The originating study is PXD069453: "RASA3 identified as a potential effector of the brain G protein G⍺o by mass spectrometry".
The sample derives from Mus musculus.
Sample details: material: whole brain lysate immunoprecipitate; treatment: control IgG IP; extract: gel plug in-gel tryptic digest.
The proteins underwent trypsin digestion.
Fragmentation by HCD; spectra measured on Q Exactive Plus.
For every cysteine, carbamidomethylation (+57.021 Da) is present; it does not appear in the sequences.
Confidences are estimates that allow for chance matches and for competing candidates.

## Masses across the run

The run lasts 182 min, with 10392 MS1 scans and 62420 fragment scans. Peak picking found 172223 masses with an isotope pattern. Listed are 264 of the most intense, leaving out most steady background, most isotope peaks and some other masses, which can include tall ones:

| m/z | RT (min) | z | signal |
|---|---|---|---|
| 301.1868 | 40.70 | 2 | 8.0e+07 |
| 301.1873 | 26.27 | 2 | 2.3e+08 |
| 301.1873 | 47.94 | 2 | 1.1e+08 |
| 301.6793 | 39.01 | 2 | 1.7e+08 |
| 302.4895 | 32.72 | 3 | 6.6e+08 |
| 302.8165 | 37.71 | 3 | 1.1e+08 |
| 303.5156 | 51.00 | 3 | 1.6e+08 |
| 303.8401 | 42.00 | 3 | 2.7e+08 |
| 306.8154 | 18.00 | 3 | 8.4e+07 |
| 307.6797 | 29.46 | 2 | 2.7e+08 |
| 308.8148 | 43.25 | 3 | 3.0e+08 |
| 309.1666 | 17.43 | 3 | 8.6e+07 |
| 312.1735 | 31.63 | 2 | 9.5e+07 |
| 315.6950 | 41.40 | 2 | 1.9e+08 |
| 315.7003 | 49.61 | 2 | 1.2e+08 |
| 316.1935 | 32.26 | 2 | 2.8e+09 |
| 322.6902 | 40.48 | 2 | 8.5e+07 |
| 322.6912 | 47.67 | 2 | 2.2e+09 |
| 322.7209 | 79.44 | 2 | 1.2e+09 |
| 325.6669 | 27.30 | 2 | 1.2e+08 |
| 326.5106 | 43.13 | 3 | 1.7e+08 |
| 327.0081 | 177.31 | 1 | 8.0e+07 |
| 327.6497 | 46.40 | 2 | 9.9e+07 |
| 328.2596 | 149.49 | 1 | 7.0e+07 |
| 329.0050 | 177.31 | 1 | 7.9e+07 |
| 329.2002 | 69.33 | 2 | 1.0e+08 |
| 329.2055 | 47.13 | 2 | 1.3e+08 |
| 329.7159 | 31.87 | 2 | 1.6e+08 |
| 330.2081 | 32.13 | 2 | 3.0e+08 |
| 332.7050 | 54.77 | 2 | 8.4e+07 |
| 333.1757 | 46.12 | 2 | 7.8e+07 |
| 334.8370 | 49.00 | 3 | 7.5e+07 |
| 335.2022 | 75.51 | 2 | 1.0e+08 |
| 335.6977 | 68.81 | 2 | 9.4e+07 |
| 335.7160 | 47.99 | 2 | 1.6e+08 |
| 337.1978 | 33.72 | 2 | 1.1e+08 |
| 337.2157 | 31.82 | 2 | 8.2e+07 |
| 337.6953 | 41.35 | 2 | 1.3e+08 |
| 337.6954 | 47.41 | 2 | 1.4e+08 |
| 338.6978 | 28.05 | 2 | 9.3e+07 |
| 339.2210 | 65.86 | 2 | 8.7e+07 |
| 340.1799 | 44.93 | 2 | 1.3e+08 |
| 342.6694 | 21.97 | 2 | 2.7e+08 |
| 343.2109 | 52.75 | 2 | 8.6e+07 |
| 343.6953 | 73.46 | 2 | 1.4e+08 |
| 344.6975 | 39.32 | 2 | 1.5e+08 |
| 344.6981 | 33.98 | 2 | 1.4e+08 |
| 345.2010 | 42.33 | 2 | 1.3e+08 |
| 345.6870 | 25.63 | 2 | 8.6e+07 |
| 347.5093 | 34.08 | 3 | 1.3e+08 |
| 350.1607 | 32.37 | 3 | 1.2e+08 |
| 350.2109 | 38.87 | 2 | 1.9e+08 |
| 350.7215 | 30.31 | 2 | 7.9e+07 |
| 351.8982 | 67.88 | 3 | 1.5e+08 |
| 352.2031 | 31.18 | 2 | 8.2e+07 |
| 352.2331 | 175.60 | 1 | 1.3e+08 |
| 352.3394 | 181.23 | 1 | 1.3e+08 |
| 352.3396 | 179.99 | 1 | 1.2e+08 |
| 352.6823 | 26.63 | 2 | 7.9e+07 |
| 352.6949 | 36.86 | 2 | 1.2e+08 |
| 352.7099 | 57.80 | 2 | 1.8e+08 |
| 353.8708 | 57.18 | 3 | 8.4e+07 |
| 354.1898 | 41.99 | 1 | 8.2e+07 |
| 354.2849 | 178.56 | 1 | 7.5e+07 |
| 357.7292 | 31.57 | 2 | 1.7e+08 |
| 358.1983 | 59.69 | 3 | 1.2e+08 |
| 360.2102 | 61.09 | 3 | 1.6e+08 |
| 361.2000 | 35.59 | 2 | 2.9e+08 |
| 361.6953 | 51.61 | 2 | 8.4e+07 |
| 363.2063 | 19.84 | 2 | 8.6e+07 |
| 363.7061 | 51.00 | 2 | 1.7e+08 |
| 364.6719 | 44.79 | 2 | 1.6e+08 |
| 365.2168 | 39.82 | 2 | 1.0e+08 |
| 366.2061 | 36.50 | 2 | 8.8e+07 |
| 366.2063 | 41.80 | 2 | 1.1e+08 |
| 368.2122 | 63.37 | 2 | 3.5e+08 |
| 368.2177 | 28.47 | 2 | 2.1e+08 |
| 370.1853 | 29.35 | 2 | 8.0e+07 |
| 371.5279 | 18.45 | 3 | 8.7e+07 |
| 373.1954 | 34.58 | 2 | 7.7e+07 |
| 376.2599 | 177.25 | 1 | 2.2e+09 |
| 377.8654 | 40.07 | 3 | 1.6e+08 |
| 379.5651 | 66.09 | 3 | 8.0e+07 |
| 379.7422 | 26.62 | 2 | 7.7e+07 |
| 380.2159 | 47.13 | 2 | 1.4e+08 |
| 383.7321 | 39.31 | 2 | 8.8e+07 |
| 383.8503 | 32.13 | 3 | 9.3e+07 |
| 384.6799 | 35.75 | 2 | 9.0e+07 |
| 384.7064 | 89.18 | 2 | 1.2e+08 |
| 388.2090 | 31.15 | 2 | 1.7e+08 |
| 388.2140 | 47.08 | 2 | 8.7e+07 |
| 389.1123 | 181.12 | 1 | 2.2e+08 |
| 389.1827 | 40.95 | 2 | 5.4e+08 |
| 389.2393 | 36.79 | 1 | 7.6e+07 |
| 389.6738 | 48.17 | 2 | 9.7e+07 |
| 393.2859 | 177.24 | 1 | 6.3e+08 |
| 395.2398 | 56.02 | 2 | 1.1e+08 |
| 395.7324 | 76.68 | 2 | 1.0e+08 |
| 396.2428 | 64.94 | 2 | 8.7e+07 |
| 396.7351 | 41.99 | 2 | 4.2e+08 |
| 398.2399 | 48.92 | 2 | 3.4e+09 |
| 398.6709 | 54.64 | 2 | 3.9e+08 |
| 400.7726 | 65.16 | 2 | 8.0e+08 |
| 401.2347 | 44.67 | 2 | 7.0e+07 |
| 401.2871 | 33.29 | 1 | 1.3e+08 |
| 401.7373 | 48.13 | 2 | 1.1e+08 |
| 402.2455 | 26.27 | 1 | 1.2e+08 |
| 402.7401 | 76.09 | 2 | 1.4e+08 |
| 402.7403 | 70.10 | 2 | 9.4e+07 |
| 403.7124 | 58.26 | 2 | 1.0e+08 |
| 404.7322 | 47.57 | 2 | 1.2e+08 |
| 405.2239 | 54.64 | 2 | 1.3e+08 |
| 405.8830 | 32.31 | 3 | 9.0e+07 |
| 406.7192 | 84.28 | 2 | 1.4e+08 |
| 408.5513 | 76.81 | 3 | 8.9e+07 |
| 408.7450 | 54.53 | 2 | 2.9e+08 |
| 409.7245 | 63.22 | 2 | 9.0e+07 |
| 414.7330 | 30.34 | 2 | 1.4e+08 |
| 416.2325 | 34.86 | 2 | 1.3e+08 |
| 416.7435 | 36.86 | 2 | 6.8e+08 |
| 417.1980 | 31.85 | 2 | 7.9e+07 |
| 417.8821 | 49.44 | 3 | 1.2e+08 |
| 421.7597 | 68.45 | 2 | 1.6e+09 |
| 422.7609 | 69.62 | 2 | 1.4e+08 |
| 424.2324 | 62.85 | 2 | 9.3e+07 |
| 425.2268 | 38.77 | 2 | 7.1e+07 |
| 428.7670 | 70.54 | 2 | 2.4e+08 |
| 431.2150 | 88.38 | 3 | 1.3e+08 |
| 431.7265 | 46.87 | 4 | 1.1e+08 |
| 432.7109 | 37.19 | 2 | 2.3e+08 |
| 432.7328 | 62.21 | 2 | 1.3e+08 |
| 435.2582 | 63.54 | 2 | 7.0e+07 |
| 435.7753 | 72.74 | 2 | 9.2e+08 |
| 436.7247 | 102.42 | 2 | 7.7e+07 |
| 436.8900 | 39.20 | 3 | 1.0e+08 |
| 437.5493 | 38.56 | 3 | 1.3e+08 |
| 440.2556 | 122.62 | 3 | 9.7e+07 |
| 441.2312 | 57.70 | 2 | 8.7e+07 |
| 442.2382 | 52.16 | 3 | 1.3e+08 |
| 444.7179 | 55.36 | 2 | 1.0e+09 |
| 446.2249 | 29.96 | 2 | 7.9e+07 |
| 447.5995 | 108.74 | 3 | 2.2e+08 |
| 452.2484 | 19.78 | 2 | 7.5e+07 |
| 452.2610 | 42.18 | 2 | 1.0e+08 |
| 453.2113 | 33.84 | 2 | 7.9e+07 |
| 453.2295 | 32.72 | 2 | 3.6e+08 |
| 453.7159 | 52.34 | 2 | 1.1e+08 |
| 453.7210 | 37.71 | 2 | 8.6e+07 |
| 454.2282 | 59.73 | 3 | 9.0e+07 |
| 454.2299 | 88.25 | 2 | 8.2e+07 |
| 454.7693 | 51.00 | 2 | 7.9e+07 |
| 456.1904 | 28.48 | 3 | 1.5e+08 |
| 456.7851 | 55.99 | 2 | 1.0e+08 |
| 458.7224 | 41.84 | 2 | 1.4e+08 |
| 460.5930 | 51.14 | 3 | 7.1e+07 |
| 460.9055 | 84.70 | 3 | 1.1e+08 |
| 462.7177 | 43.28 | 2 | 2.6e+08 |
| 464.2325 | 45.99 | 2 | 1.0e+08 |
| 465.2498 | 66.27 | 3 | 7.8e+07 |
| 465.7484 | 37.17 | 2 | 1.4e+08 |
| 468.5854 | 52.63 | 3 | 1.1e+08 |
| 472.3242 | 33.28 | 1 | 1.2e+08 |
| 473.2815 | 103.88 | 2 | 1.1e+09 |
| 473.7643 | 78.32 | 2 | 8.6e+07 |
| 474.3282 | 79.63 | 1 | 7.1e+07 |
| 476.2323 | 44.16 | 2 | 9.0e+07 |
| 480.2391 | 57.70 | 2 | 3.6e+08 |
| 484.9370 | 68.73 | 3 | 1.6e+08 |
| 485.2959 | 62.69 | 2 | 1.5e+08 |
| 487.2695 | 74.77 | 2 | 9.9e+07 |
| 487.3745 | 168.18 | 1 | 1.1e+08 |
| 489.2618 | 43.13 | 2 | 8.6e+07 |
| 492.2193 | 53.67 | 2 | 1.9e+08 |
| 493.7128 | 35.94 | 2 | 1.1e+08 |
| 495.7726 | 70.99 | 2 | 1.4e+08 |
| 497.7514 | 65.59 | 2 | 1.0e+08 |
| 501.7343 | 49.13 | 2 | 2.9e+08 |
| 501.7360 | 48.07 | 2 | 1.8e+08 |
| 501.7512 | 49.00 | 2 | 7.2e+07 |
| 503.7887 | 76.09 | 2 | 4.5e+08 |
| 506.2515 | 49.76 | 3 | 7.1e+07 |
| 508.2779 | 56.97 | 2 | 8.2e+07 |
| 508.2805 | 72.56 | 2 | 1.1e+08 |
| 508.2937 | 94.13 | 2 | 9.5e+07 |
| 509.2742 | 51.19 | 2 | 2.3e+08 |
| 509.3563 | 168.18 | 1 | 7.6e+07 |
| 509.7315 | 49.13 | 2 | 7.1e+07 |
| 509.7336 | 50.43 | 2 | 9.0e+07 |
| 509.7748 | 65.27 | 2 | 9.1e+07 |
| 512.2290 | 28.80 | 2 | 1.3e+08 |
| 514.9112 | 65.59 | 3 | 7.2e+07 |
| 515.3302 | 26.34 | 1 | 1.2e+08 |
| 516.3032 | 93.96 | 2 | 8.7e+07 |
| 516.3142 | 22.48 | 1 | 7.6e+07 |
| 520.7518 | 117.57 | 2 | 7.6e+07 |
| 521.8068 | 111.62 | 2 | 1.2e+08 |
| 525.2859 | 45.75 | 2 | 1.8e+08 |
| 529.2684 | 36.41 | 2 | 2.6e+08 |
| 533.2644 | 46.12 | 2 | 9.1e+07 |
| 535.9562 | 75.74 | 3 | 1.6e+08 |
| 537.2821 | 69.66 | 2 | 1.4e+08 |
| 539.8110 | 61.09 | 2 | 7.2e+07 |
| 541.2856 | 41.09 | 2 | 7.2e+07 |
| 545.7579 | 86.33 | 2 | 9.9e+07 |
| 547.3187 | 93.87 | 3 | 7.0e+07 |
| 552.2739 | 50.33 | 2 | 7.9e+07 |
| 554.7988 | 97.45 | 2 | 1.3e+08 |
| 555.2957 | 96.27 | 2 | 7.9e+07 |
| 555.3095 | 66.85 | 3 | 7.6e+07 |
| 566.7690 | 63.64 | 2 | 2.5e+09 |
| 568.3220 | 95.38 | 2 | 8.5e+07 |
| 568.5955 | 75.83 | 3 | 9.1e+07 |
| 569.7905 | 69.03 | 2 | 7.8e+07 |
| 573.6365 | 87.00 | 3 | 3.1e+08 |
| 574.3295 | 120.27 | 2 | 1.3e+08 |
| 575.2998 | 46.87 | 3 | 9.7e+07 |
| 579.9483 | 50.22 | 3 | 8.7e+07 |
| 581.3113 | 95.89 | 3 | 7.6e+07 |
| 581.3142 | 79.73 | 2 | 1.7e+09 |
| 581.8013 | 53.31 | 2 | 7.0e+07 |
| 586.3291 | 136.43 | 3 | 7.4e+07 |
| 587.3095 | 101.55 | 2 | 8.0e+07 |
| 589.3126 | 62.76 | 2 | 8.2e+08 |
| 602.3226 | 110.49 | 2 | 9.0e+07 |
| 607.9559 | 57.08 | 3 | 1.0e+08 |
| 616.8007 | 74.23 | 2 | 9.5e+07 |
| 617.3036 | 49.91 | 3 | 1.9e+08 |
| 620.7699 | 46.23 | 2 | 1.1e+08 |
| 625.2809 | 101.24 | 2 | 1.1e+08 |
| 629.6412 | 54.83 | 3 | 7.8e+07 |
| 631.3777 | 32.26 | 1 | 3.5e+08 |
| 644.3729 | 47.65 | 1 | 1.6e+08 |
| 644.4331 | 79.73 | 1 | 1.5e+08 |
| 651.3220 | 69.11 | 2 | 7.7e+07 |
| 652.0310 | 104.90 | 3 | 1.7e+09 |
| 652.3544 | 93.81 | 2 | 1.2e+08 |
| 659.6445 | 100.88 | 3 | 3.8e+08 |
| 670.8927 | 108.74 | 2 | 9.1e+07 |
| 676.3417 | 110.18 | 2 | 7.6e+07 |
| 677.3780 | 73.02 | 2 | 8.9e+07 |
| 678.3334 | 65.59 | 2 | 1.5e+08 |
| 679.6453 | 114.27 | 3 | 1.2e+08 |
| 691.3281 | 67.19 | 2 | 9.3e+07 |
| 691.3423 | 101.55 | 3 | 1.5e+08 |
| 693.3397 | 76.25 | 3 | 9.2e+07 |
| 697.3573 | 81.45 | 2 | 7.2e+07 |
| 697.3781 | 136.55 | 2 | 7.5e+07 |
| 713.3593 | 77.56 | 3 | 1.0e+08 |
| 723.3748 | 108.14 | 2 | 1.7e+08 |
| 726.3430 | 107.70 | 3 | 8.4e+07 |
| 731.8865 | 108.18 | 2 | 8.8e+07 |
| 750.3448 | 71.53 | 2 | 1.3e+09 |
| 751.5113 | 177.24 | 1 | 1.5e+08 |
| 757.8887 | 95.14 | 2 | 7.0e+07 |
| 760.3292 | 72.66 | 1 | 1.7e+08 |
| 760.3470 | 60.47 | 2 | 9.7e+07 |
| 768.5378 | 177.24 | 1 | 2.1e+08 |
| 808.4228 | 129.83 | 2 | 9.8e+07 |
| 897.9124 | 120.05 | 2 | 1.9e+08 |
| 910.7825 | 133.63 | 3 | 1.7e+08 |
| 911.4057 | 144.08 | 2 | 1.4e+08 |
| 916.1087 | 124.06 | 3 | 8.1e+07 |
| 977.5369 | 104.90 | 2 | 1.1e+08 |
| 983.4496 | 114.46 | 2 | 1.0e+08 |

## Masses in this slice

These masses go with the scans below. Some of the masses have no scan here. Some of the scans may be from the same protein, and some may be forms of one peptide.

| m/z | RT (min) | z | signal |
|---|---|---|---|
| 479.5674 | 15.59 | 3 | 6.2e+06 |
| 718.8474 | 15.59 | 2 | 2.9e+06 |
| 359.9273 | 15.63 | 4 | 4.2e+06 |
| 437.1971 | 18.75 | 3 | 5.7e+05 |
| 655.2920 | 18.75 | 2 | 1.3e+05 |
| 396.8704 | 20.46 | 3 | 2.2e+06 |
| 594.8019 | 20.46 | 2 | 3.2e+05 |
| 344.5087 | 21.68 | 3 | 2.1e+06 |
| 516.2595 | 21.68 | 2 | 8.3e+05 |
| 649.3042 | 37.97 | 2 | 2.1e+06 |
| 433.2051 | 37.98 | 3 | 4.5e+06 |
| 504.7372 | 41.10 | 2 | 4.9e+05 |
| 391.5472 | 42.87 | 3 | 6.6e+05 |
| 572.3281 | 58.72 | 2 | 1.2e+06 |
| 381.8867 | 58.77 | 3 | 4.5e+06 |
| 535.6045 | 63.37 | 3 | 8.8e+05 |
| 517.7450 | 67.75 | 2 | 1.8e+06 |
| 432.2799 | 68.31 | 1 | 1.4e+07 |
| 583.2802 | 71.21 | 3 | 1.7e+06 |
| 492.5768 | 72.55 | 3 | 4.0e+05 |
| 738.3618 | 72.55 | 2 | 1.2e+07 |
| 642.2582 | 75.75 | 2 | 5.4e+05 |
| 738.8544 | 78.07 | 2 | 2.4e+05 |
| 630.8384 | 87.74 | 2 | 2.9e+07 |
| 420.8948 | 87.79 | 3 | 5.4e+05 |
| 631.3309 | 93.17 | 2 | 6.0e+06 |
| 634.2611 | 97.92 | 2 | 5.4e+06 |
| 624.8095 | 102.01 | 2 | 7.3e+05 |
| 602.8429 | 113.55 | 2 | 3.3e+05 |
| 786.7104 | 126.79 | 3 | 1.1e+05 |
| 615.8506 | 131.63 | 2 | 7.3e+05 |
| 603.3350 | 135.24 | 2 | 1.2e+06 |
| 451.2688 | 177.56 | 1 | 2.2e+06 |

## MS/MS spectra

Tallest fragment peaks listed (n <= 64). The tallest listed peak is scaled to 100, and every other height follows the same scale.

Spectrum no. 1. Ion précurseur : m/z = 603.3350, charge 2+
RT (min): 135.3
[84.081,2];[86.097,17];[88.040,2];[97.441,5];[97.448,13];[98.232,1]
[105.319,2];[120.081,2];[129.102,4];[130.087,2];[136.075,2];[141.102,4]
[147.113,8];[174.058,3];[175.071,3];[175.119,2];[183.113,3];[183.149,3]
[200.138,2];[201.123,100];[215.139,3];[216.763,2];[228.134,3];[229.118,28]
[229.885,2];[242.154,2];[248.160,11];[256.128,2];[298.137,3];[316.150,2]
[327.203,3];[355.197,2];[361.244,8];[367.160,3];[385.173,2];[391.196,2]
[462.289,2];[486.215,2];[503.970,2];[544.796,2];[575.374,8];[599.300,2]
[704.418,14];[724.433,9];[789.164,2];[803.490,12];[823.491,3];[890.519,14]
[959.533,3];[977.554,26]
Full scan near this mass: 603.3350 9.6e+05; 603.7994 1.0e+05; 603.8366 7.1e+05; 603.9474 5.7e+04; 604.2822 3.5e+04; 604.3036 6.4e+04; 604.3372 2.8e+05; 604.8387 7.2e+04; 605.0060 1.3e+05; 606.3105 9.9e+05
Fragment annotation:
147.113 y1
248.160 y2
361.244 y3
575.374 y5
704.418 y6
803.490 y7
890.519 y8
977.554 y9
229.118 b2
316.150 b3
129.102 y1-H2O
130.087 y1-NH3
959.533 y9-H2O
298.137 b3-H2O
385.173 b4-H2O
88.040 a1
201.123 a2
175.071 internal SS
215.139 internal TL
84.081 imm. K-NH3
86.097 imm. L/I
Top hit: DLSSVQ[Deamidated]TLLTK
Confidence: 99%
Runners-up: nothing close
Source protein: Spectrin alpha chain, non-erythrocytic 1 (Sptan1, P16546)

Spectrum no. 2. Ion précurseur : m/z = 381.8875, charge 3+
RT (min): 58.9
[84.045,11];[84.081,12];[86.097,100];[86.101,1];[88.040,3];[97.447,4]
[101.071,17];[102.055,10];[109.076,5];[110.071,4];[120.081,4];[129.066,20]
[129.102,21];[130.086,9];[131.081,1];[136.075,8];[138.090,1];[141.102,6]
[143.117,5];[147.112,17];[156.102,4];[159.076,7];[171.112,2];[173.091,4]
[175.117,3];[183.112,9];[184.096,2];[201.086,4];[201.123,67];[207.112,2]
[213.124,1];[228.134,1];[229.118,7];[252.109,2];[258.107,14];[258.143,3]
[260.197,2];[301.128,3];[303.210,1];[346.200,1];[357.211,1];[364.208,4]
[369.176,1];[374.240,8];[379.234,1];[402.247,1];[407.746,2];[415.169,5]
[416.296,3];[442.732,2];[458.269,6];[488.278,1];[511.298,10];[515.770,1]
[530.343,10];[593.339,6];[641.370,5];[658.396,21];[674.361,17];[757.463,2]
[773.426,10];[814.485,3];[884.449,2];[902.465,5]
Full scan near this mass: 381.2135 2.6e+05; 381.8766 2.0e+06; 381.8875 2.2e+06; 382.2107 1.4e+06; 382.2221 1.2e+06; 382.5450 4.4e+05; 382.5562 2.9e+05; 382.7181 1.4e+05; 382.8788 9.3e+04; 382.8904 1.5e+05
Fragment annotation:
147.112 y1
303.210 y2
416.296 y3
530.343 y4
658.396 y5
757.463 y6
379.234 y6++
814.485 y7
407.746 y7++
458.269 y8++
229.118 b2
129.102 y1-H2O
130.086 y1-NH3
641.370 y5-NH3
369.176 b4-H2O
88.040 a1
201.123 a2
131.081 internal TG-CO
159.076 internal TG
228.134 internal VQ
258.143 internal TGV
84.045 imm. Q-NH3
84.081 imm. K-NH3
86.097 imm. L/I
101.071 imm. Q
Top hit: DLTGVQNLRK
Confidence: 99%
Runners-up: nothing close
Source protein: Spectrin alpha chain, non-erythrocytic 1 (Sptan1, P16546)

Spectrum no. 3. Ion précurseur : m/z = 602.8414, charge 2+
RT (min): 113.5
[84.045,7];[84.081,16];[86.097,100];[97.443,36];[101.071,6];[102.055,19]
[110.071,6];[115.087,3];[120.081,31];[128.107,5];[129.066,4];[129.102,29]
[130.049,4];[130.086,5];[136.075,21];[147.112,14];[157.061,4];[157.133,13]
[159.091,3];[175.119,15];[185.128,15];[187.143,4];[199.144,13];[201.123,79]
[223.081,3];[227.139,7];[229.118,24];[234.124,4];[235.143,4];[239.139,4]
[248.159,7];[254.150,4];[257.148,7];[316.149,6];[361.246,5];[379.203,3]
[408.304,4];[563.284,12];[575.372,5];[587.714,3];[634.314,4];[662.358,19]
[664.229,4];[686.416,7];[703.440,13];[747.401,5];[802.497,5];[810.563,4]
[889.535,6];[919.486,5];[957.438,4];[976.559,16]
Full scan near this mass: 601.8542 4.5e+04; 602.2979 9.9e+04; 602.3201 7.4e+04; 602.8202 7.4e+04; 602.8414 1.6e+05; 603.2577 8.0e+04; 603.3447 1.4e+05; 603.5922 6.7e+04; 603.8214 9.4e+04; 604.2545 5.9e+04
Relative to scan 1, this peptide measures about 0.99 Da lighter. Recurring here: scan 1's b2, b3, y1, y2, y3 and y5. Moved by the same mass: that scan's y6 to 703.440, y7 to 802.497, y8 to 889.535, y9 to 976.559.
Fragment annotation:
147.112 y1
248.159 y2
361.246 y3
575.372 y5
703.440 y6
802.497 y7
889.535 y8
976.559 y9
229.118 b2
316.149 b3
129.102 y1-H2O
130.086 y1-NH3
686.416 y6-NH3
201.123 a2
84.045 imm. Q-NH3
84.081 imm. K-NH3
86.097 imm. L/I
101.071 imm. Q
Top hit: DLSSVQTLLTK
Confidence: 99%
Runners-up: nothing close
Source protein: Spectrin alpha chain, non-erythrocytic 1 (Sptan1, P16546)

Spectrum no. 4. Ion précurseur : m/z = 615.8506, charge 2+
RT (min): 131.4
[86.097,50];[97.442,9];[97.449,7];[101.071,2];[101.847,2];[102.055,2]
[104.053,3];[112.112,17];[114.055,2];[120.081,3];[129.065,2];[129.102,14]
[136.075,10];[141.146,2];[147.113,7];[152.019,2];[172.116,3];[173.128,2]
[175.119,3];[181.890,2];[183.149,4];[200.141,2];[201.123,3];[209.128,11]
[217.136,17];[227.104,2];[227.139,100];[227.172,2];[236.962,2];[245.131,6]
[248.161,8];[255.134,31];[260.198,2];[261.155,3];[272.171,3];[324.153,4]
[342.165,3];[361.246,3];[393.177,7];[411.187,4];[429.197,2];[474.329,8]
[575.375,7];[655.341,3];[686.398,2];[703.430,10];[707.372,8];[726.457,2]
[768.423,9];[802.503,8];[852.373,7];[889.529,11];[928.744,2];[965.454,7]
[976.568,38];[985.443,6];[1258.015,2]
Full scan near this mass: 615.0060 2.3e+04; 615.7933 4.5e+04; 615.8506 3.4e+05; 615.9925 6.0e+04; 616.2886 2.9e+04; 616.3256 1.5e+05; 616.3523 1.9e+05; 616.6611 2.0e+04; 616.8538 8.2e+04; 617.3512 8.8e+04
Compared with scan 3, this peptide measures about 26.02 Da heavier. The peaks in common include that scan's y1, y2, y3, y5, y6, y7, y8 and y9. Moved by the same mass: scan 3's b2 to 255.134, b3 to 342.165.
Fragment annotation:
147.113 y1
248.161 y2
361.246 y3
474.329 y4
575.375 y5
703.430 y6
802.503 y7
889.529 y8
976.568 y9
255.134 b2
342.165 b3
429.197 b4
129.102 y1-H2O
324.153 b3-H2O
411.187 b4-H2O
114.055 a1
227.139 a2
173.128 internal LS-CO
201.123 internal LS
86.097 imm. L/I
101.071 imm. Q
Top hit: [Delta:H(2)C(2)]-DLSSVQTLLTK
Confidence: 80%
Runners-up: nothing close
Source protein: Spectrin alpha chain, non-erythrocytic 1 (Sptan1, P16546), if the peptide is right

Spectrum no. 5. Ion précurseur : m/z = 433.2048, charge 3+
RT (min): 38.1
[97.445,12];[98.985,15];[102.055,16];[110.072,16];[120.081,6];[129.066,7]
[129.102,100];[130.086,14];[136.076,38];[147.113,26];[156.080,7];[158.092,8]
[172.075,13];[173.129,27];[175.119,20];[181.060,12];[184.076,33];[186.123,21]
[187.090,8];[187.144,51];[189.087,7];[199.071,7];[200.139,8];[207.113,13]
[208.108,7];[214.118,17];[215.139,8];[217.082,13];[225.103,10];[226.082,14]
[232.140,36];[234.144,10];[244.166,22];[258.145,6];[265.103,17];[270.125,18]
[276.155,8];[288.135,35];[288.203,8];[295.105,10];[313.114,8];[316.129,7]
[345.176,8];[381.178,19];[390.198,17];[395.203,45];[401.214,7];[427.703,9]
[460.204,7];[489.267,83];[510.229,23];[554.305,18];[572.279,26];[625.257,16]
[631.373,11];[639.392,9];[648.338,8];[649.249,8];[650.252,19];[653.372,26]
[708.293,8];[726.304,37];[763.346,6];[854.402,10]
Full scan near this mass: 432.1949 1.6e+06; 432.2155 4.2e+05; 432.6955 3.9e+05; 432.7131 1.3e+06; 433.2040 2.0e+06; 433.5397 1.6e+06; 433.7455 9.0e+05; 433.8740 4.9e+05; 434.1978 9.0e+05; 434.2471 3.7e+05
Fragment annotation:
175.119 y1
232.140 y2
395.203 y3
510.229 y4
625.257 y5
726.304 y6
854.402 y7
427.703 y7++
158.092 y1-NH3
708.293 y6-H2O
226.082 b2-H2O
313.114 b3-H2O
102.055 a1
345.176 internal KTD
460.204 internal KTDD
136.076 imm. Y
Top hit: ENSLKTDDYGR
Confidence: 99%
Runners-up: nothing close
Source protein: Spectrin alpha chain, non-erythrocytic 1 (Sptan1, P16546)

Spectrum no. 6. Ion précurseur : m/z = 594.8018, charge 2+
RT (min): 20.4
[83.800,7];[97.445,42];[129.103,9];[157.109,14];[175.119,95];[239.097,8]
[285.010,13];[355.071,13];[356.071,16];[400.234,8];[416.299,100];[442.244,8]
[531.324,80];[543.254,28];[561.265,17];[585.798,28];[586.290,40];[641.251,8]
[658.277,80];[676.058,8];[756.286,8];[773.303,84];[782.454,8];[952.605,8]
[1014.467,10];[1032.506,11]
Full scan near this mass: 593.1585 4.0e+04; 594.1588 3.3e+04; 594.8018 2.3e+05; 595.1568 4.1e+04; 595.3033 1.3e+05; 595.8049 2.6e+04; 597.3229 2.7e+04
Fragment annotation:
175.119 y1
416.299 y3
531.324 y4
1032.506 y8
543.254 b4
658.277 b5
773.303 b6
1014.467 b8
157.109 y1-H2O
641.251 b5-NH3
756.286 b6-NH3
585.798 precursor-H2O++
586.290 precursor-NH3++
Top hit: RQEEN[Deamidated]DKLR
Confidence: 99%
Runners-up: nothing close
Source protein: Spectrin alpha chain, non-erythrocytic 1 (Sptan1, P16546)

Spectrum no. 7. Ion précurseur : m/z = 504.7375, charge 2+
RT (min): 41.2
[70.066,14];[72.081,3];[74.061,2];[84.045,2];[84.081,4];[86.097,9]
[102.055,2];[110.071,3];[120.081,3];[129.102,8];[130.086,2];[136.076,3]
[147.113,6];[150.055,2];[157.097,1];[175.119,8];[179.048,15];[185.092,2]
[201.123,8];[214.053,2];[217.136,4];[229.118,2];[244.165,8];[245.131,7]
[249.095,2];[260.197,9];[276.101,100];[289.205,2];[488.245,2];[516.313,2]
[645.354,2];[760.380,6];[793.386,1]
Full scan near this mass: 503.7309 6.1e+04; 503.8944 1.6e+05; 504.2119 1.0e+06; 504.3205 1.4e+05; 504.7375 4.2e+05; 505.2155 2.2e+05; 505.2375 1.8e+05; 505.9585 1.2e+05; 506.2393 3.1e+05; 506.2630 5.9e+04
Fragment annotation:
175.119 y1
516.313 y4
645.354 y5
760.380 y6
185.092 b2-CH4SO
74.061 a1
72.081 imm. V
84.045 imm. E-H2O
86.097 imm. L/I
102.055 imm. E
Top hit: TM[Oxidation]DEVIER
Confidence: 90%
Runners-up: nothing close
Source protein: Retinal dehydrogenase 2 (Aldh1a2, Q62148)

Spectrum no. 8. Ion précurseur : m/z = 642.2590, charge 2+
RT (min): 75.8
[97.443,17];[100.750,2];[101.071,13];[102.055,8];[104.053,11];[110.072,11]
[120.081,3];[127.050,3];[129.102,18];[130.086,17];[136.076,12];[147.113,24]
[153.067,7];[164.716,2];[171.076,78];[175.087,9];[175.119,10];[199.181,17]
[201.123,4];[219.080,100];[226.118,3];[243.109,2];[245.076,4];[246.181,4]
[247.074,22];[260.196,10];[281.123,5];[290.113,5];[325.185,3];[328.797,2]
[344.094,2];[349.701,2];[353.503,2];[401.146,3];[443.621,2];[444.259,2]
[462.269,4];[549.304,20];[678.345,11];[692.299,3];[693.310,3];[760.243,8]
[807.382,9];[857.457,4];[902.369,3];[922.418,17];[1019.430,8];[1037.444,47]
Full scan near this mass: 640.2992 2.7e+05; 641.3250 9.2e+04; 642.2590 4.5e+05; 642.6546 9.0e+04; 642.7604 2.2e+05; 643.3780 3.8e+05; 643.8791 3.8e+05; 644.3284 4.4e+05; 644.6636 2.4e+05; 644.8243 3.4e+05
Fragment annotation:
147.113 y1
260.196 y2
462.269 y3
549.304 y4
678.345 y5
807.382 y6
922.418 y7
1037.444 y8
247.074 b2
129.102 y1-H2O
130.086 y1-NH3
444.259 y3-H2O
1019.430 y8-H2O
344.094 b3-H2O
219.080 a2
245.076 internal DE
290.113 internal SW[Oxidation]
102.055 imm. E
104.053 imm. M
Top hit: DMDDEESW[Oxidation]IK
Confidence: 90%
Runners-up: nothing close
Source protein: Spectrin alpha chain, non-erythrocytic 1 (Sptan1, P16546)

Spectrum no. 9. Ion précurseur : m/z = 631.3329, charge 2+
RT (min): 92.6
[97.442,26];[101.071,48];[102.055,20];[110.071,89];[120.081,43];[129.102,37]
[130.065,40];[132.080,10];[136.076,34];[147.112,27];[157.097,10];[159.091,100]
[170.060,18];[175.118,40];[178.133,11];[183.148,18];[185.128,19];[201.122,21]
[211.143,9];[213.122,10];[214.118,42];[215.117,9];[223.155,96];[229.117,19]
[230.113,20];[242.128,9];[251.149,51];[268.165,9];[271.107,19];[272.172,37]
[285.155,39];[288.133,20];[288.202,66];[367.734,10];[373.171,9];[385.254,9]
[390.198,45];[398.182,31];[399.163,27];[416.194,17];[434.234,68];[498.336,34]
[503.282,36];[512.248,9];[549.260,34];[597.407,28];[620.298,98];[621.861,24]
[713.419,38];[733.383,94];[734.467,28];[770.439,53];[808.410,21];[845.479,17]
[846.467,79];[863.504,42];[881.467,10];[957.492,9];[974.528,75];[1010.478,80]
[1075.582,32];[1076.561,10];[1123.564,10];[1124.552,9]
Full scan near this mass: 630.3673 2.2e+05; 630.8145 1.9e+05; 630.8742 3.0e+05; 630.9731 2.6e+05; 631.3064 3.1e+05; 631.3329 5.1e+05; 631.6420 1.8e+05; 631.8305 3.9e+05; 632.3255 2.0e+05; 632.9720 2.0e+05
Fragment annotation:
175.118 y1
434.234 y4
549.260 y5
620.298 y6
733.383 y7
846.467 y8
974.528 y9
1075.582 y10
288.133 b2
416.194 b3
957.492 y9-NH3
398.182 b3-H2O
399.163 b3-NH3
512.248 b4-NH3
101.071 imm. Q
159.091 imm. W
Top hit: WTQLLAN[Deamidated]SATR
Confidence: 99%
Runners-up: nothing close
Source protein: Spectrin alpha chain, non-erythrocytic 1 (Sptan1, P16546)

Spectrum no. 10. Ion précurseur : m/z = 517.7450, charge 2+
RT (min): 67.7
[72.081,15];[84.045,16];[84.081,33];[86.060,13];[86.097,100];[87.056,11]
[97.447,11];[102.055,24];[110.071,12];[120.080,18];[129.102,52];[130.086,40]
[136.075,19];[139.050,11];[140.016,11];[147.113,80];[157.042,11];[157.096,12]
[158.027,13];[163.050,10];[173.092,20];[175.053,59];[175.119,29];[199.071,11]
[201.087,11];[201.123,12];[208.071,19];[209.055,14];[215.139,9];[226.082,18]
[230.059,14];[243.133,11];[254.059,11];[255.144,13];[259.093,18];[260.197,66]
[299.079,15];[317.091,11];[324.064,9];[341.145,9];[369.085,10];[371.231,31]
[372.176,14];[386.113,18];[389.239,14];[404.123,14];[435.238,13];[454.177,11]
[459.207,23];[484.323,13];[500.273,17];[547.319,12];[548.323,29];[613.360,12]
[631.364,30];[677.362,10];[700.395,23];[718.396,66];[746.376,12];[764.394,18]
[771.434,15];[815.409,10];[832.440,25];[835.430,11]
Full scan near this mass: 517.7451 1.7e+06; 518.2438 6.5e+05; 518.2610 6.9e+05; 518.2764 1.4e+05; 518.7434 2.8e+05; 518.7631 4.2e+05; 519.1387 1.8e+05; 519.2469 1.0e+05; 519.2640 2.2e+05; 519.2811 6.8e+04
Fragment annotation:
147.113 y1
260.197 y2
389.239 y3
631.364 y5
718.396 y6
832.440 y7
317.091 b2
404.123 b3
129.102 y1-H2O
130.086 y1-NH3
371.231 y3-H2O
500.273 y4-H2O
613.360 y5-H2O
815.409 y7-NH3
299.079 b2-H2O
386.113 b3-H2O
175.053 a1
201.123 internal SL
215.139 internal LE-CO
243.133 internal LE
259.093 internal EE
372.176 internal LEE
459.207 internal SLEE
84.045 imm. E-H2O
84.081 imm. K-NH3
86.097 imm. L/I
87.056 imm. N
102.055 imm. E
Top hit: [Acetyl]-CNSLEEIK
Confidence: 90%
Runners-up: nothing close
Source protein: Spectrin alpha chain, non-erythrocytic 1 (Sptan1, P16546)

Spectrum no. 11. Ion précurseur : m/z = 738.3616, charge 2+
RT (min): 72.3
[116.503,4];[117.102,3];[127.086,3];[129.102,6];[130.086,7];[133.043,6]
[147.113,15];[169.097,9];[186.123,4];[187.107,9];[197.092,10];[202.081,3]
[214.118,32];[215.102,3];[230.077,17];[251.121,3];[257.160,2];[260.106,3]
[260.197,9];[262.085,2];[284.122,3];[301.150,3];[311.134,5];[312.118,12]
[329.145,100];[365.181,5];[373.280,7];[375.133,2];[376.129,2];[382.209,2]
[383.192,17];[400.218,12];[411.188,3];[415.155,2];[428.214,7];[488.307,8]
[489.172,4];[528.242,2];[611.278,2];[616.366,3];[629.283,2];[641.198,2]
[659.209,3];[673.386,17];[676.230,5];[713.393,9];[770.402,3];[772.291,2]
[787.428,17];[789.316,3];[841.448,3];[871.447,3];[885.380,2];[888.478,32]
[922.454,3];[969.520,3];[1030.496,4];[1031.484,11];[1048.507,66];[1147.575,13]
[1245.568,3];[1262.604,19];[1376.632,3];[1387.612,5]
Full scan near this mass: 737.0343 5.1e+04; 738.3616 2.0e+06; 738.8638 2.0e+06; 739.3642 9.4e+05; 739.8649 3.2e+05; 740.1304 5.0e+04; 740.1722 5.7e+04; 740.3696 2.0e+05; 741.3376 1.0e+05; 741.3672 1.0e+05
Fragment annotation:
147.113 y1
260.197 y2
373.280 y3
488.307 y4
616.366 y5
673.386 y6
787.428 y7
888.478 y8
1048.507 y9
1147.575 y10
1262.604 y11
214.118 b2
329.145 b3
428.214 b4
129.102 y1-H2O
130.086 y1-NH3
770.402 y7-NH3
871.447 y8-NH3
1030.496 y9-H2O
1031.484 y9-NH3
1245.568 y11-NH3
197.092 b2-NH3
311.134 b3-H2O
312.118 b3-NH3
411.188 b4-NH3
186.123 a2
301.150 a3
400.218 a4
187.107 internal DV-CO
202.081 internal ND-CO
215.102 internal DV
230.077 internal ND
260.106 internal VC
262.085 internal CT
375.133 internal DVC
376.129 internal CTN
415.155 internal NGQD
489.172 internal NDVC
133.043 imm. C(cam)
Top hit: VNDVCTNGQDLIK
Confidence: 99%
Runners-up: nothing close
Source protein: Spectrin alpha chain, non-erythrocytic 1 (Sptan1, P16546)

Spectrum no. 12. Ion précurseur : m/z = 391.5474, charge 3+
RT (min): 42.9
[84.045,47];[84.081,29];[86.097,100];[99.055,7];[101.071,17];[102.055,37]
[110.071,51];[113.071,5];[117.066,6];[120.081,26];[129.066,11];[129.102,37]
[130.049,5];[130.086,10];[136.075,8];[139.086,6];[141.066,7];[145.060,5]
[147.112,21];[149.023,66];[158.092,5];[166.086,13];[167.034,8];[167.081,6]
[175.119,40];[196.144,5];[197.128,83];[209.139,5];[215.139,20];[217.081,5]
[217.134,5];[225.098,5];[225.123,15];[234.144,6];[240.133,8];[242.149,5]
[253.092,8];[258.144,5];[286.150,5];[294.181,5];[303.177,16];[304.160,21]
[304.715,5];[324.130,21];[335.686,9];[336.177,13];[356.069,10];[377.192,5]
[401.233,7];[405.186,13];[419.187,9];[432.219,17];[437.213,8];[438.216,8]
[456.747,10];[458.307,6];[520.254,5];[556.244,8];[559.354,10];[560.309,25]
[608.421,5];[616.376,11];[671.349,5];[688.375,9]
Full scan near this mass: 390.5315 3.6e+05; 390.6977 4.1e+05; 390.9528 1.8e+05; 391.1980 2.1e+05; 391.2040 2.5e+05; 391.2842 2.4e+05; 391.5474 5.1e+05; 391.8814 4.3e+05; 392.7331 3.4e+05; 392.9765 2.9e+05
Fragment annotation:
175.119 y1
303.177 y2
432.219 y3
560.309 y4
688.375 y5
401.233 y6++
158.092 y1-NH3
286.150 y2-NH3
671.349 y5-NH3
335.686 y5-H2O++
336.177 y5-NH3++
456.747 y7-H2O++
225.123 b2-H2O
102.055 a1
215.139 a2
84.045 imm. E-H2O
84.081 imm. K-NH3
86.097 imm. L/I
101.071 imm. Q
Top hit: ELELQKEQR
Confidence: 99%
Runners-up: nothing close
Source protein: Spectrin alpha chain, non-erythrocytic 1 (Sptan1, P16546)

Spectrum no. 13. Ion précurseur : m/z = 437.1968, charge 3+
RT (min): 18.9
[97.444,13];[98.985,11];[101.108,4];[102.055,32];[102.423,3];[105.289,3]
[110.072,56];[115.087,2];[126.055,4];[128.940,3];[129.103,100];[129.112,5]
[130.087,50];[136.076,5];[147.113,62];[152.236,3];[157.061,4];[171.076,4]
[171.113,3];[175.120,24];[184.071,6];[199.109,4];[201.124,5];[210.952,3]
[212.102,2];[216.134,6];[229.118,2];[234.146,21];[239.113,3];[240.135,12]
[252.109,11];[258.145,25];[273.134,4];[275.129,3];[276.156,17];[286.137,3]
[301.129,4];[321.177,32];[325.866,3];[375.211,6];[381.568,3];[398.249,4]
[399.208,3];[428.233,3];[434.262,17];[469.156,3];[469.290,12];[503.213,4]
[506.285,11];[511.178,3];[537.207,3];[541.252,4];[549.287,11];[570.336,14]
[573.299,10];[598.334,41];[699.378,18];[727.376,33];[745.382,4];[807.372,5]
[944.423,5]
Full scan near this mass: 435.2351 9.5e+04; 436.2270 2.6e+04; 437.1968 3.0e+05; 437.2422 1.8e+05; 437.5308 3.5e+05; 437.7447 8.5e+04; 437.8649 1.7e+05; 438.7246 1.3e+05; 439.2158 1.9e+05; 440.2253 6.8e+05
Fragment annotation:
147.113 y1
234.146 y2
321.177 y3
434.262 y4
549.287 y5
807.372 y7
944.423 y8
541.252 y9++
503.213 b4
252.109 b4++
129.103 y1-H2O
130.087 y1-NH3
216.134 y2-H2O
511.178 internal HEEN[Deamidated]
101.108 imm. K
102.055 imm. E
110.072 imm. H
Top hit: NNHHEEN[Deamidated]ISSK
Confidence: 99%
Runners-up: nothing close
Source protein: Spectrin alpha chain, non-erythrocytic 1 (Sptan1, P16546)

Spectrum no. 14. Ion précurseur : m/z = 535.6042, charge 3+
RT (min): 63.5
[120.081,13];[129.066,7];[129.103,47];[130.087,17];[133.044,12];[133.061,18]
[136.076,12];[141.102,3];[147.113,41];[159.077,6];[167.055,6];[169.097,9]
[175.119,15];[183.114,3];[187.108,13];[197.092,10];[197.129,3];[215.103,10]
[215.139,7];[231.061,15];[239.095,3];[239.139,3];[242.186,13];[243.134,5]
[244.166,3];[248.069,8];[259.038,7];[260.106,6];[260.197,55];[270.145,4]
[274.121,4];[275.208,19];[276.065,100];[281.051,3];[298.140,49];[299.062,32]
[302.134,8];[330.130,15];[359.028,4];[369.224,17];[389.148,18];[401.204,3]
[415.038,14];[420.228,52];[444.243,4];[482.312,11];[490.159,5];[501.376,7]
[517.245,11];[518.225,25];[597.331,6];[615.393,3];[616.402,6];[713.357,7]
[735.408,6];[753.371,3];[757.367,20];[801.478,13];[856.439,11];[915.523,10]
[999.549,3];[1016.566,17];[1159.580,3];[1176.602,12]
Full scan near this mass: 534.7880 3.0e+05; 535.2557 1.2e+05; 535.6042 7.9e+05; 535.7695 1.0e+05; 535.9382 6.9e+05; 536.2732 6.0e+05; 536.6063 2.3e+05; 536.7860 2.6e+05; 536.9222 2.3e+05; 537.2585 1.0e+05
Fragment annotation:
147.113 y1
275.208 y2
501.376 y4
616.402 y5
801.478 y7
915.523 y8
1016.566 y9
1176.602 y10
753.371 y13++
215.103 b2
330.130 b3
129.103 y1-H2O
130.087 y1-NH3
999.549 y9-NH3
1159.580 y10-NH3
197.092 b2-H2O
187.108 a2
302.134 a3
490.159 internal N[Deamidated]DVC
133.044 imm. C(cam)
Top hit: VN[Deamidated]DVCTNGQDLIKK
Confidence: 98%
Runners-up: nothing close
Source protein: Spectrin alpha chain, non-erythrocytic 1 (Sptan1, P16546)

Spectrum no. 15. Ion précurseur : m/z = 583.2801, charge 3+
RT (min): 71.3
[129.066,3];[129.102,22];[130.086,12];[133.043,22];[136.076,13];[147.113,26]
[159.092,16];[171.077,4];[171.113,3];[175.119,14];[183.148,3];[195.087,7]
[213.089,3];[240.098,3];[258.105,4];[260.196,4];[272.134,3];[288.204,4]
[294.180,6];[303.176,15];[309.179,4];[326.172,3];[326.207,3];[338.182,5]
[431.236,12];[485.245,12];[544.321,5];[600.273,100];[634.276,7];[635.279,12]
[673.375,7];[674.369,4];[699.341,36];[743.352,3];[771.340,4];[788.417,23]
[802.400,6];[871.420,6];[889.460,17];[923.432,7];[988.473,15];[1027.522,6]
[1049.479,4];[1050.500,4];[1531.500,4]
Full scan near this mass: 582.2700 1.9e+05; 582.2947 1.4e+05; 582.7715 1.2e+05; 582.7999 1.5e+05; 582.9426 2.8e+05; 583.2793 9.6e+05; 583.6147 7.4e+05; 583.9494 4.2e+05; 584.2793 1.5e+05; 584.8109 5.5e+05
Fragment annotation:
147.113 y1
260.196 y2
788.417 y7
889.460 y8
272.134 b2
485.245 b4
600.273 b5
699.341 b6
129.102 y1-H2O
130.086 y1-NH3
133.043 imm. C(cam)
Top hit: DRVNDVCTN[Deamidated]GQDLIK
Confidence: 80%
Runners-up: DRVNDVCTNGQ[Deamidated]DLIK (prob. 15%)
The site of the modification is ambiguous.
Source protein: Spectrin alpha chain, non-erythrocytic 1 (Sptan1, P16546)

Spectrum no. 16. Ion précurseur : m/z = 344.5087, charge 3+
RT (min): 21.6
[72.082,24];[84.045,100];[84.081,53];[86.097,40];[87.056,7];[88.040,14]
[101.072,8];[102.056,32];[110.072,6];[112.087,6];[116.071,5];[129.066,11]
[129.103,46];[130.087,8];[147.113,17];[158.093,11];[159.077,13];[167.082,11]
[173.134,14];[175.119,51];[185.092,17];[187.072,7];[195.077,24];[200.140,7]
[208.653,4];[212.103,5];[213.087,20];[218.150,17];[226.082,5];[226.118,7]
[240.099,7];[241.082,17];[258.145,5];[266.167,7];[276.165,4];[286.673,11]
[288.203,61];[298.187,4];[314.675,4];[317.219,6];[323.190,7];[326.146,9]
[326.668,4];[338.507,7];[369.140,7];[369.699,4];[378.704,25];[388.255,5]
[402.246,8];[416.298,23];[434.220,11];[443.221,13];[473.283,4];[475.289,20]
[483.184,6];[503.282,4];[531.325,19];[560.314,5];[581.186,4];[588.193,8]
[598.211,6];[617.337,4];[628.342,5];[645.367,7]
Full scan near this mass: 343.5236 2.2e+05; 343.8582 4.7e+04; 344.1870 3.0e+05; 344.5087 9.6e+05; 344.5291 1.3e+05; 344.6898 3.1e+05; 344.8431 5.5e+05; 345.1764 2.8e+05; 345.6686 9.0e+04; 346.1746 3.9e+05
Against scan 6, this peptide measures about 157.08 Da lighter. Recurring here: that scan's y1, y3 and y4.
Fragment annotation:
175.119 y1
288.203 y2
416.298 y3
208.653 y3++
531.325 y4
266.167 y4++
645.367 y5
323.190 y5++
158.093 y1-NH3
200.140 y3-NH3++
628.342 y5-NH3
314.675 y5-NH3++
378.704 y6-H2O++
443.221 y7-H2O++
240.099 b2-H2O
241.082 b2-NH3
369.140 b3-H2O
483.184 b4-H2O
598.211 b5-H2O
101.072 a1
338.507 precursor-H2O+++
84.045 imm. E-H2O
84.081 imm. K-NH3
86.097 imm. L/I
87.056 imm. N
88.040 imm. D
102.056 imm. E
112.087 imm. R-NH3
Top hit: QEENDKLR
Confidence: 99%
Runners-up: nothing close
Source protein: Spectrin alpha chain, non-erythrocytic 1 (Sptan1, P16546)

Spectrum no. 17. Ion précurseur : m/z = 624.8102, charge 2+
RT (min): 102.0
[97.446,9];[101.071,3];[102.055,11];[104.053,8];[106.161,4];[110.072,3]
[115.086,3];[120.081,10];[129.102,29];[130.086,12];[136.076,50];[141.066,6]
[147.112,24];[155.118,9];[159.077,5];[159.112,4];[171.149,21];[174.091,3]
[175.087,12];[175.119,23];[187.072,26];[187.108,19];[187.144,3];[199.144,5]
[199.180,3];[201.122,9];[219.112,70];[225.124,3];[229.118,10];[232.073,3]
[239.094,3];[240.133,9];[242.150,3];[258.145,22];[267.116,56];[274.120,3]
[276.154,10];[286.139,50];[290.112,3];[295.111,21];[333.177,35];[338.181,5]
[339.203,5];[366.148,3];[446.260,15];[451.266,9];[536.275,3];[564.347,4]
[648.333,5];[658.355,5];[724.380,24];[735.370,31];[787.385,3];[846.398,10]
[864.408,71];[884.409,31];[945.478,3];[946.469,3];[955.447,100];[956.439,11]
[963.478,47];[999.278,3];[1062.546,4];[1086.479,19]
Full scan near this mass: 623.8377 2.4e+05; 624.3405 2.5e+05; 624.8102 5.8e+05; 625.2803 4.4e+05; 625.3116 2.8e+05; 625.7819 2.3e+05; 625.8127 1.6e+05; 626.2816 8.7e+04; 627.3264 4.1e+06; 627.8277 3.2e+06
Fragment annotation:
147.112 y1
276.154 y2
333.177 y3
446.260 y4
648.333 y5
735.370 y6
864.408 y7
963.478 y8
1062.546 y9
187.072 b2
286.139 b3
129.102 y1-H2O
130.086 y1-NH3
846.398 y7-H2O
955.447 b9-H2O
159.077 a2
258.145 a3
171.149 internal VV-CO
199.144 internal VV
201.122 internal VE-CO
229.118 internal VE
290.112 internal SW[Oxidation]
102.055 imm. E
Top hit: ADVVESW[Oxidation]IGEK
Confidence: 90%
Runners-up: nothing close
Source protein: Spectrin alpha chain, non-erythrocytic 1 (Sptan1, P16546) (or a close relative)

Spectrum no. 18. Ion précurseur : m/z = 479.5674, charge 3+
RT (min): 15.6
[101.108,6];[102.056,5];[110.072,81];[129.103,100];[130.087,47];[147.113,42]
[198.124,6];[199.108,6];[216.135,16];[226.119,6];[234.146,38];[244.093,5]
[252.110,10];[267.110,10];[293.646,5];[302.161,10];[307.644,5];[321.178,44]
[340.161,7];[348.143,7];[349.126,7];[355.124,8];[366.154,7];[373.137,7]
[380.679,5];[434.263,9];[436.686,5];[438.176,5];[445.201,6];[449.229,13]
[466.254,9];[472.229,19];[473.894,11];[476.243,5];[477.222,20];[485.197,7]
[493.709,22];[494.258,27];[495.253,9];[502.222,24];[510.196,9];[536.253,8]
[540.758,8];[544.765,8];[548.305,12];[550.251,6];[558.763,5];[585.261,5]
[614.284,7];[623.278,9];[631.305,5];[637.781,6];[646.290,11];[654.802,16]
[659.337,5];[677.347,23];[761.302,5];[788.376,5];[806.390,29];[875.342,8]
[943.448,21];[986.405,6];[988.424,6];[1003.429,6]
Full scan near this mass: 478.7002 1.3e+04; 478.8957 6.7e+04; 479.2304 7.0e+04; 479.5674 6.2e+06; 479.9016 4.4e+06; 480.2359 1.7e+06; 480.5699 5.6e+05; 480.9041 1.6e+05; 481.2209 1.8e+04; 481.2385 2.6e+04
Compared with scan 13, this peptide measures about 127.11 Da heavier. Shared peaks include that scan's y1, y2, y3 and y4.
Fragment annotation:
147.113 y1
234.146 y2
321.178 y3
434.263 y4
548.305 y5
677.347 y6
806.390 y7
943.448 y8
472.229 y8++
540.758 y9++
654.802 y11++
631.305 b5
380.679 b6++
445.201 b7++
1003.429 b8
502.222 b8++
558.763 b9++
129.103 y1-H2O
130.087 y1-NH3
216.135 y2-H2O
659.337 y6-H2O
788.376 y7-H2O
646.290 y11-NH3++
226.119 b2-NH3
340.161 b3-NH3
476.243 b4-H2O
477.222 b4-NH3
614.284 b5-NH3
307.644 b5-NH3++
436.686 b7-NH3++
986.405 b8-NH3
493.709 b8-NH3++
550.251 b9-NH3++
101.108 a1
473.894 precursor-NH3+++
244.093 internal EN
252.110 internal NH
267.110 internal HE
355.124 internal EEN-H2O
366.154 internal NNH
373.137 internal EEN
510.196 internal HEEN
102.056 imm. E
110.072 imm. H
Top hit: KNNHHEENISSK
Confidence: 99%
Runners-up: nothing close
Source protein: Spectrin alpha chain, non-erythrocytic 1 (Sptan1, P16546)

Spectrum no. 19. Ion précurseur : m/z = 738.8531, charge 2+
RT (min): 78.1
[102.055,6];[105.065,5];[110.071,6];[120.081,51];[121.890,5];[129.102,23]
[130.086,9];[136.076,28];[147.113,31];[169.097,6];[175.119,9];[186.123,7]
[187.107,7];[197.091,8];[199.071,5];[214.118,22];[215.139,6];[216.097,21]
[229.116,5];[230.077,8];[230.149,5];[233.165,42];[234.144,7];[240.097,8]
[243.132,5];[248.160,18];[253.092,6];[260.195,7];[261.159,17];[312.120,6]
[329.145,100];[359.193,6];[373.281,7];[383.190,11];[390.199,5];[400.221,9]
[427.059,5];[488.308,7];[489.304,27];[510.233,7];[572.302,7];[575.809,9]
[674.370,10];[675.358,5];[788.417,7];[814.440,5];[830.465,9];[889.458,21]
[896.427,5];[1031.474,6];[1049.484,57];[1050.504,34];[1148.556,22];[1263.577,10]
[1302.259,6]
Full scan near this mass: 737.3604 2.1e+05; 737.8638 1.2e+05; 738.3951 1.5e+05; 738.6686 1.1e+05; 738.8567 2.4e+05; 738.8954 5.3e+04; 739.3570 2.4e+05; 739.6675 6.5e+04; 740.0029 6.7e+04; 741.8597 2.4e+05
Compared with scan 11, the neutral mass is about 0.98 Da heavier. The peaks in common include scan 11's b2, b3, y1, y2, y3 and y4. Shifted by that mass: that scan's y6 to 674.370, y7 to 788.417, y8 to 889.458, y9 to 1049.484, y10 to 1148.556.
Fragment annotation:
147.113 y1
260.195 y2
373.281 y3
488.308 y4
674.370 y6
788.417 y7
889.458 y8
1049.484 y9
1148.556 y10
1263.577 y11
214.118 b2
329.145 b3
129.102 y1-H2O
130.086 y1-NH3
1031.474 y9-H2O
197.091 b2-NH3
312.120 b3-NH3
186.123 a2
216.097 internal TN
229.116 internal DL
230.077 internal ND
Top hit: VNDVCTNGQ[Deamidated]DLIK
Confidence: 75%
Runners-up: VNDVCTN[Deamidated]GQDLIK (prob. 25%)
The site of the modification is ambiguous.
Source protein: Spectrin alpha chain, non-erythrocytic 1 (Sptan1, P16546)

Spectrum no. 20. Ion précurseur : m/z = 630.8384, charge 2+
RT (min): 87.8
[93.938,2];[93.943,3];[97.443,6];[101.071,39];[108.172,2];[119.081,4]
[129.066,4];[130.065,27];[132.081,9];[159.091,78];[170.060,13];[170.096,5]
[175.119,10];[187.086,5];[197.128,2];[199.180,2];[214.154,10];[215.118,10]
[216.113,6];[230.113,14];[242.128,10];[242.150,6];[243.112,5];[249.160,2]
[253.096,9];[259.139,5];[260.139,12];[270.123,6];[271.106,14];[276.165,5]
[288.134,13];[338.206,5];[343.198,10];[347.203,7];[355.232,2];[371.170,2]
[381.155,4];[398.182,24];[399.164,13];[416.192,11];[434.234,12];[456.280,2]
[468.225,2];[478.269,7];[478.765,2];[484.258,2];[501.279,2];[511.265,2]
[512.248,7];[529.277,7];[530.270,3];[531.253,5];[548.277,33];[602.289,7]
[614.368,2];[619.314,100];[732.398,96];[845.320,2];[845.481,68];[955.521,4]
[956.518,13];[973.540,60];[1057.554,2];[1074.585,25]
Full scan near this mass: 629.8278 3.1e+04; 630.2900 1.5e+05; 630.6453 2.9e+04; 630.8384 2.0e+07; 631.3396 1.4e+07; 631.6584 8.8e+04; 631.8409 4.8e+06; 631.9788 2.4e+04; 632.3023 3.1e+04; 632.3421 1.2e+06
Against scan 9, this peptide measures about 0.99 Da lighter. Shared peaks include that scan's b2, b3, y1 and y4. Shifted by that mass: scan 9's y5 to 548.277, y6 to 619.314, y7 to 732.398, y8 to 845.481, y9 to 973.540.
Fragment annotation:
175.119 y1
276.165 y2
347.203 y3
434.234 y4
548.277 y5
619.314 y6
732.398 y7
845.481 y8
973.540 y9
1074.585 y10
288.134 b2
416.192 b3
529.277 b4
259.139 y2-NH3
530.270 y5-H2O
531.253 y5-NH3
602.289 y6-NH3
955.521 y9-H2O
956.518 y9-NH3
478.269 y9-H2O++
478.765 y9-NH3++
1057.554 y10-NH3
270.123 b2-H2O
398.182 b3-H2O
399.164 b3-NH3
511.265 b4-H2O
512.248 b4-NH3
260.139 a2
501.279 a4
214.154 internal QL-CO
230.113 internal TQ
242.150 internal QL
343.198 internal TQL
355.232 internal QLL
456.280 internal TQLL
101.071 imm. Q
159.091 imm. W
Top hit: WTQLLANSATR
Confidence: 99%
Runners-up: nothing close
Source protein: Spectrin alpha chain, non-erythrocytic 1 (Sptan1, P16546)

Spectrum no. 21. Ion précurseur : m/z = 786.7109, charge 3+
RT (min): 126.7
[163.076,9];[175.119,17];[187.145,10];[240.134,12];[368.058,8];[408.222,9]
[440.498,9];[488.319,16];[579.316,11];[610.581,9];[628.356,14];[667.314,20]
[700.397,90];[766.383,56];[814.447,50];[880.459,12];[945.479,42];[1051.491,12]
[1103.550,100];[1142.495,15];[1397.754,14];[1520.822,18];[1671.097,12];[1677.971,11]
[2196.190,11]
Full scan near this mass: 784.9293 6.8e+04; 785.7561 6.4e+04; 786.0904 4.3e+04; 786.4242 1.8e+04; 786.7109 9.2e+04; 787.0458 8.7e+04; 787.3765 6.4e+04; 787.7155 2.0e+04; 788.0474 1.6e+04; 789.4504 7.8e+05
Fragment annotation:
175.119 y1
488.319 y4
700.397 y6
814.447 y7
945.479 y8
1103.550 y10
667.314 b6
766.383 b7
1142.495 b10
Top hit: SHSNQLVTDCISAMNPDTVLR
Confidence: 90%
Runners-up: nothing close
Source protein: 3'(2'),5'-bisphosphate nucleotidase 1 (Bpnt1, Q9Z0S1)

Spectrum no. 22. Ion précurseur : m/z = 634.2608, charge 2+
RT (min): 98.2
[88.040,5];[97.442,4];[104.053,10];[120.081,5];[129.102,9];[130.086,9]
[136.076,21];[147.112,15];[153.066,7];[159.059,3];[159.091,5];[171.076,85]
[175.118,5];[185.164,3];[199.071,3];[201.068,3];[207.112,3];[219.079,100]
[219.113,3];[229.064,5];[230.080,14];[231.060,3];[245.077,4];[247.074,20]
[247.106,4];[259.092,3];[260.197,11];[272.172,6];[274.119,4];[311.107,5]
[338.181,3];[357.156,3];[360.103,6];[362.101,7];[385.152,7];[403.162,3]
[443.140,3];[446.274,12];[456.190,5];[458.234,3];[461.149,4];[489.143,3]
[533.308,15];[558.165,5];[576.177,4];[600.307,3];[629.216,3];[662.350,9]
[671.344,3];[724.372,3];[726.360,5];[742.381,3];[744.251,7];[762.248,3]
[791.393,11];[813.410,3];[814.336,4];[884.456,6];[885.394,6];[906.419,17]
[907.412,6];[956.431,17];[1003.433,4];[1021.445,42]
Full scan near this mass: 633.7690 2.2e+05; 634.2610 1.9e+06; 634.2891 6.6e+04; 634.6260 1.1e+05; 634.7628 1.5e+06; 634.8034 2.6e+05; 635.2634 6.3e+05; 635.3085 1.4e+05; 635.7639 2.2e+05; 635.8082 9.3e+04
Relative to scan 8, the neutral mass is about 16.00 Da lighter. The peaks in common include scan 8's b2, y1 and y2. Moved by the same mass: that scan's y3 to 446.274, y4 to 533.308, y5 to 662.350, y6 to 791.393, y7 to 906.419.
Fragment annotation:
147.112 y1
260.197 y2
446.274 y3
533.308 y4
662.350 y5
791.393 y6
906.419 y7
1021.445 y8
247.074 b2
362.101 b3
129.102 y1-H2O
130.086 y1-NH3
1003.433 y8-H2O
229.064 b2-H2O
88.040 a1
219.079 a2
231.060 internal DD
245.077 internal DE
259.092 internal EE
274.119 internal SW
360.103 internal DDE
385.152 internal ESW-H2O
403.162 internal ESW
461.149 internal DEES
489.143 internal DDEE
104.053 imm. M
159.091 imm. W
Top hit: DMDDEESWIK
Confidence: 99%
Runners-up: nothing close
Source protein: Spectrin alpha chain, non-erythrocytic 1 (Sptan1, P16546)

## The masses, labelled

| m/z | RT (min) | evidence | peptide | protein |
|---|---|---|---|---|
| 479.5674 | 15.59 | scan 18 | KNNHHEENISSK | Sptan1 |
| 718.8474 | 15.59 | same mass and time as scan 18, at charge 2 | KNNHHEENISSK | Sptan1 |
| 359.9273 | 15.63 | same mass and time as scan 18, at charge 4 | KNNHHEENISSK | Sptan1 |
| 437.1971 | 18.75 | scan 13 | NNHHEEN[Deamidated]ISSK | Sptan1 |
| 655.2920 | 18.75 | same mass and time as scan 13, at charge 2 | NNHHEEN[Deamidated]ISSK | Sptan1 |
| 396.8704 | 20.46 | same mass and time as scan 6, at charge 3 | RQEEN[Deamidated]DKLR | Sptan1 |
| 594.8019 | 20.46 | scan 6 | RQEEN[Deamidated]DKLR | Sptan1 |
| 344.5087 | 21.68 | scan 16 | QEENDKLR | Sptan1 |
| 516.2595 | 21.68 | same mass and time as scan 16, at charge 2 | QEENDKLR | Sptan1 |
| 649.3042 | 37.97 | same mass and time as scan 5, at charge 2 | ENSLKTDDYGR | Sptan1 |
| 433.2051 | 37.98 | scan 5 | ENSLKTDDYGR | Sptan1 |
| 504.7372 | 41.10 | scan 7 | TM[Oxidation]DEVIER | Aldh1a2 |
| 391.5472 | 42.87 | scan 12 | ELELQKEQR | Sptan1 |
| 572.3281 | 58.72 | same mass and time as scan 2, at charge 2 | DLTGVQNLRK | Sptan1 |
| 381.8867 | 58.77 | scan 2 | DLTGVQNLRK | Sptan1 |
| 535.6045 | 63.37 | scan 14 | VN[Deamidated]DVCTNGQDLIKK | Sptan1 |
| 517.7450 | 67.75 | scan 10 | [Acetyl]-CNSLEEIK | Sptan1 |
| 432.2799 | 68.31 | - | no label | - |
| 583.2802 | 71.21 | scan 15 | DRVNDVCTN[Deamidated]GQDLIK (site uncertain) | Sptan1 |
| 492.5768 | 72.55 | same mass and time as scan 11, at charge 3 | VNDVCTNGQDLIK | Sptan1 |
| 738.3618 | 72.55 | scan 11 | VNDVCTNGQDLIK | Sptan1 |
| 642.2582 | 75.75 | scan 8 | DMDDEESW[Oxidation]IK | Sptan1 |
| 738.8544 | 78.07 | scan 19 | VNDVCTNGQ[Deamidated]DLIK (site uncertain) | Sptan1 |
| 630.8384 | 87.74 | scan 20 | WTQLLANSATR | Sptan1 |
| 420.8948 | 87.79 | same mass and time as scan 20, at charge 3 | WTQLLANSATR | Sptan1 |
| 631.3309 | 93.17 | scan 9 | WTQLLAN[Deamidated]SATR | Sptan1 |
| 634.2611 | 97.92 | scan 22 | DMDDEESWIK | Sptan1 |
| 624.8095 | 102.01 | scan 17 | ADVVESW[Oxidation]IGEK | Sptan1 (or a close relative) |
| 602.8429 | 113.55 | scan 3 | DLSSVQTLLTK | Sptan1 |
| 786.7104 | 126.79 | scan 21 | SHSNQLVTDCISAMNPDTVLR | Bpnt1 |
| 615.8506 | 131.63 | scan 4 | [Delta:H(2)C(2)]-DLSSVQTLLTK (uncertain) | Sptan1, if the peptide is right |
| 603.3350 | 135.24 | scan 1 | DLSSVQ[Deamidated]TLLTK | Sptan1 |
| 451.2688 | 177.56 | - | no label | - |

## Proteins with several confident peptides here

- Scans 1, 2, 3, 5, 6, 8, 9, 10, 11, 12, 13, 14, 15, 16, 17, 18, 19, 20 and 22: 15 peptides of Spectrin alpha chain, non-erythrocytic 1 (Sptan1, P16546). These scans cover residues 1772-1781, 1795-1804, 1924-1950, 1985-2017, 2065-2075, 2120-2127 and 2190-2207 of its 2472 residues. 1 of the peptides could also come from a close relative. Scan 4 may belong here too.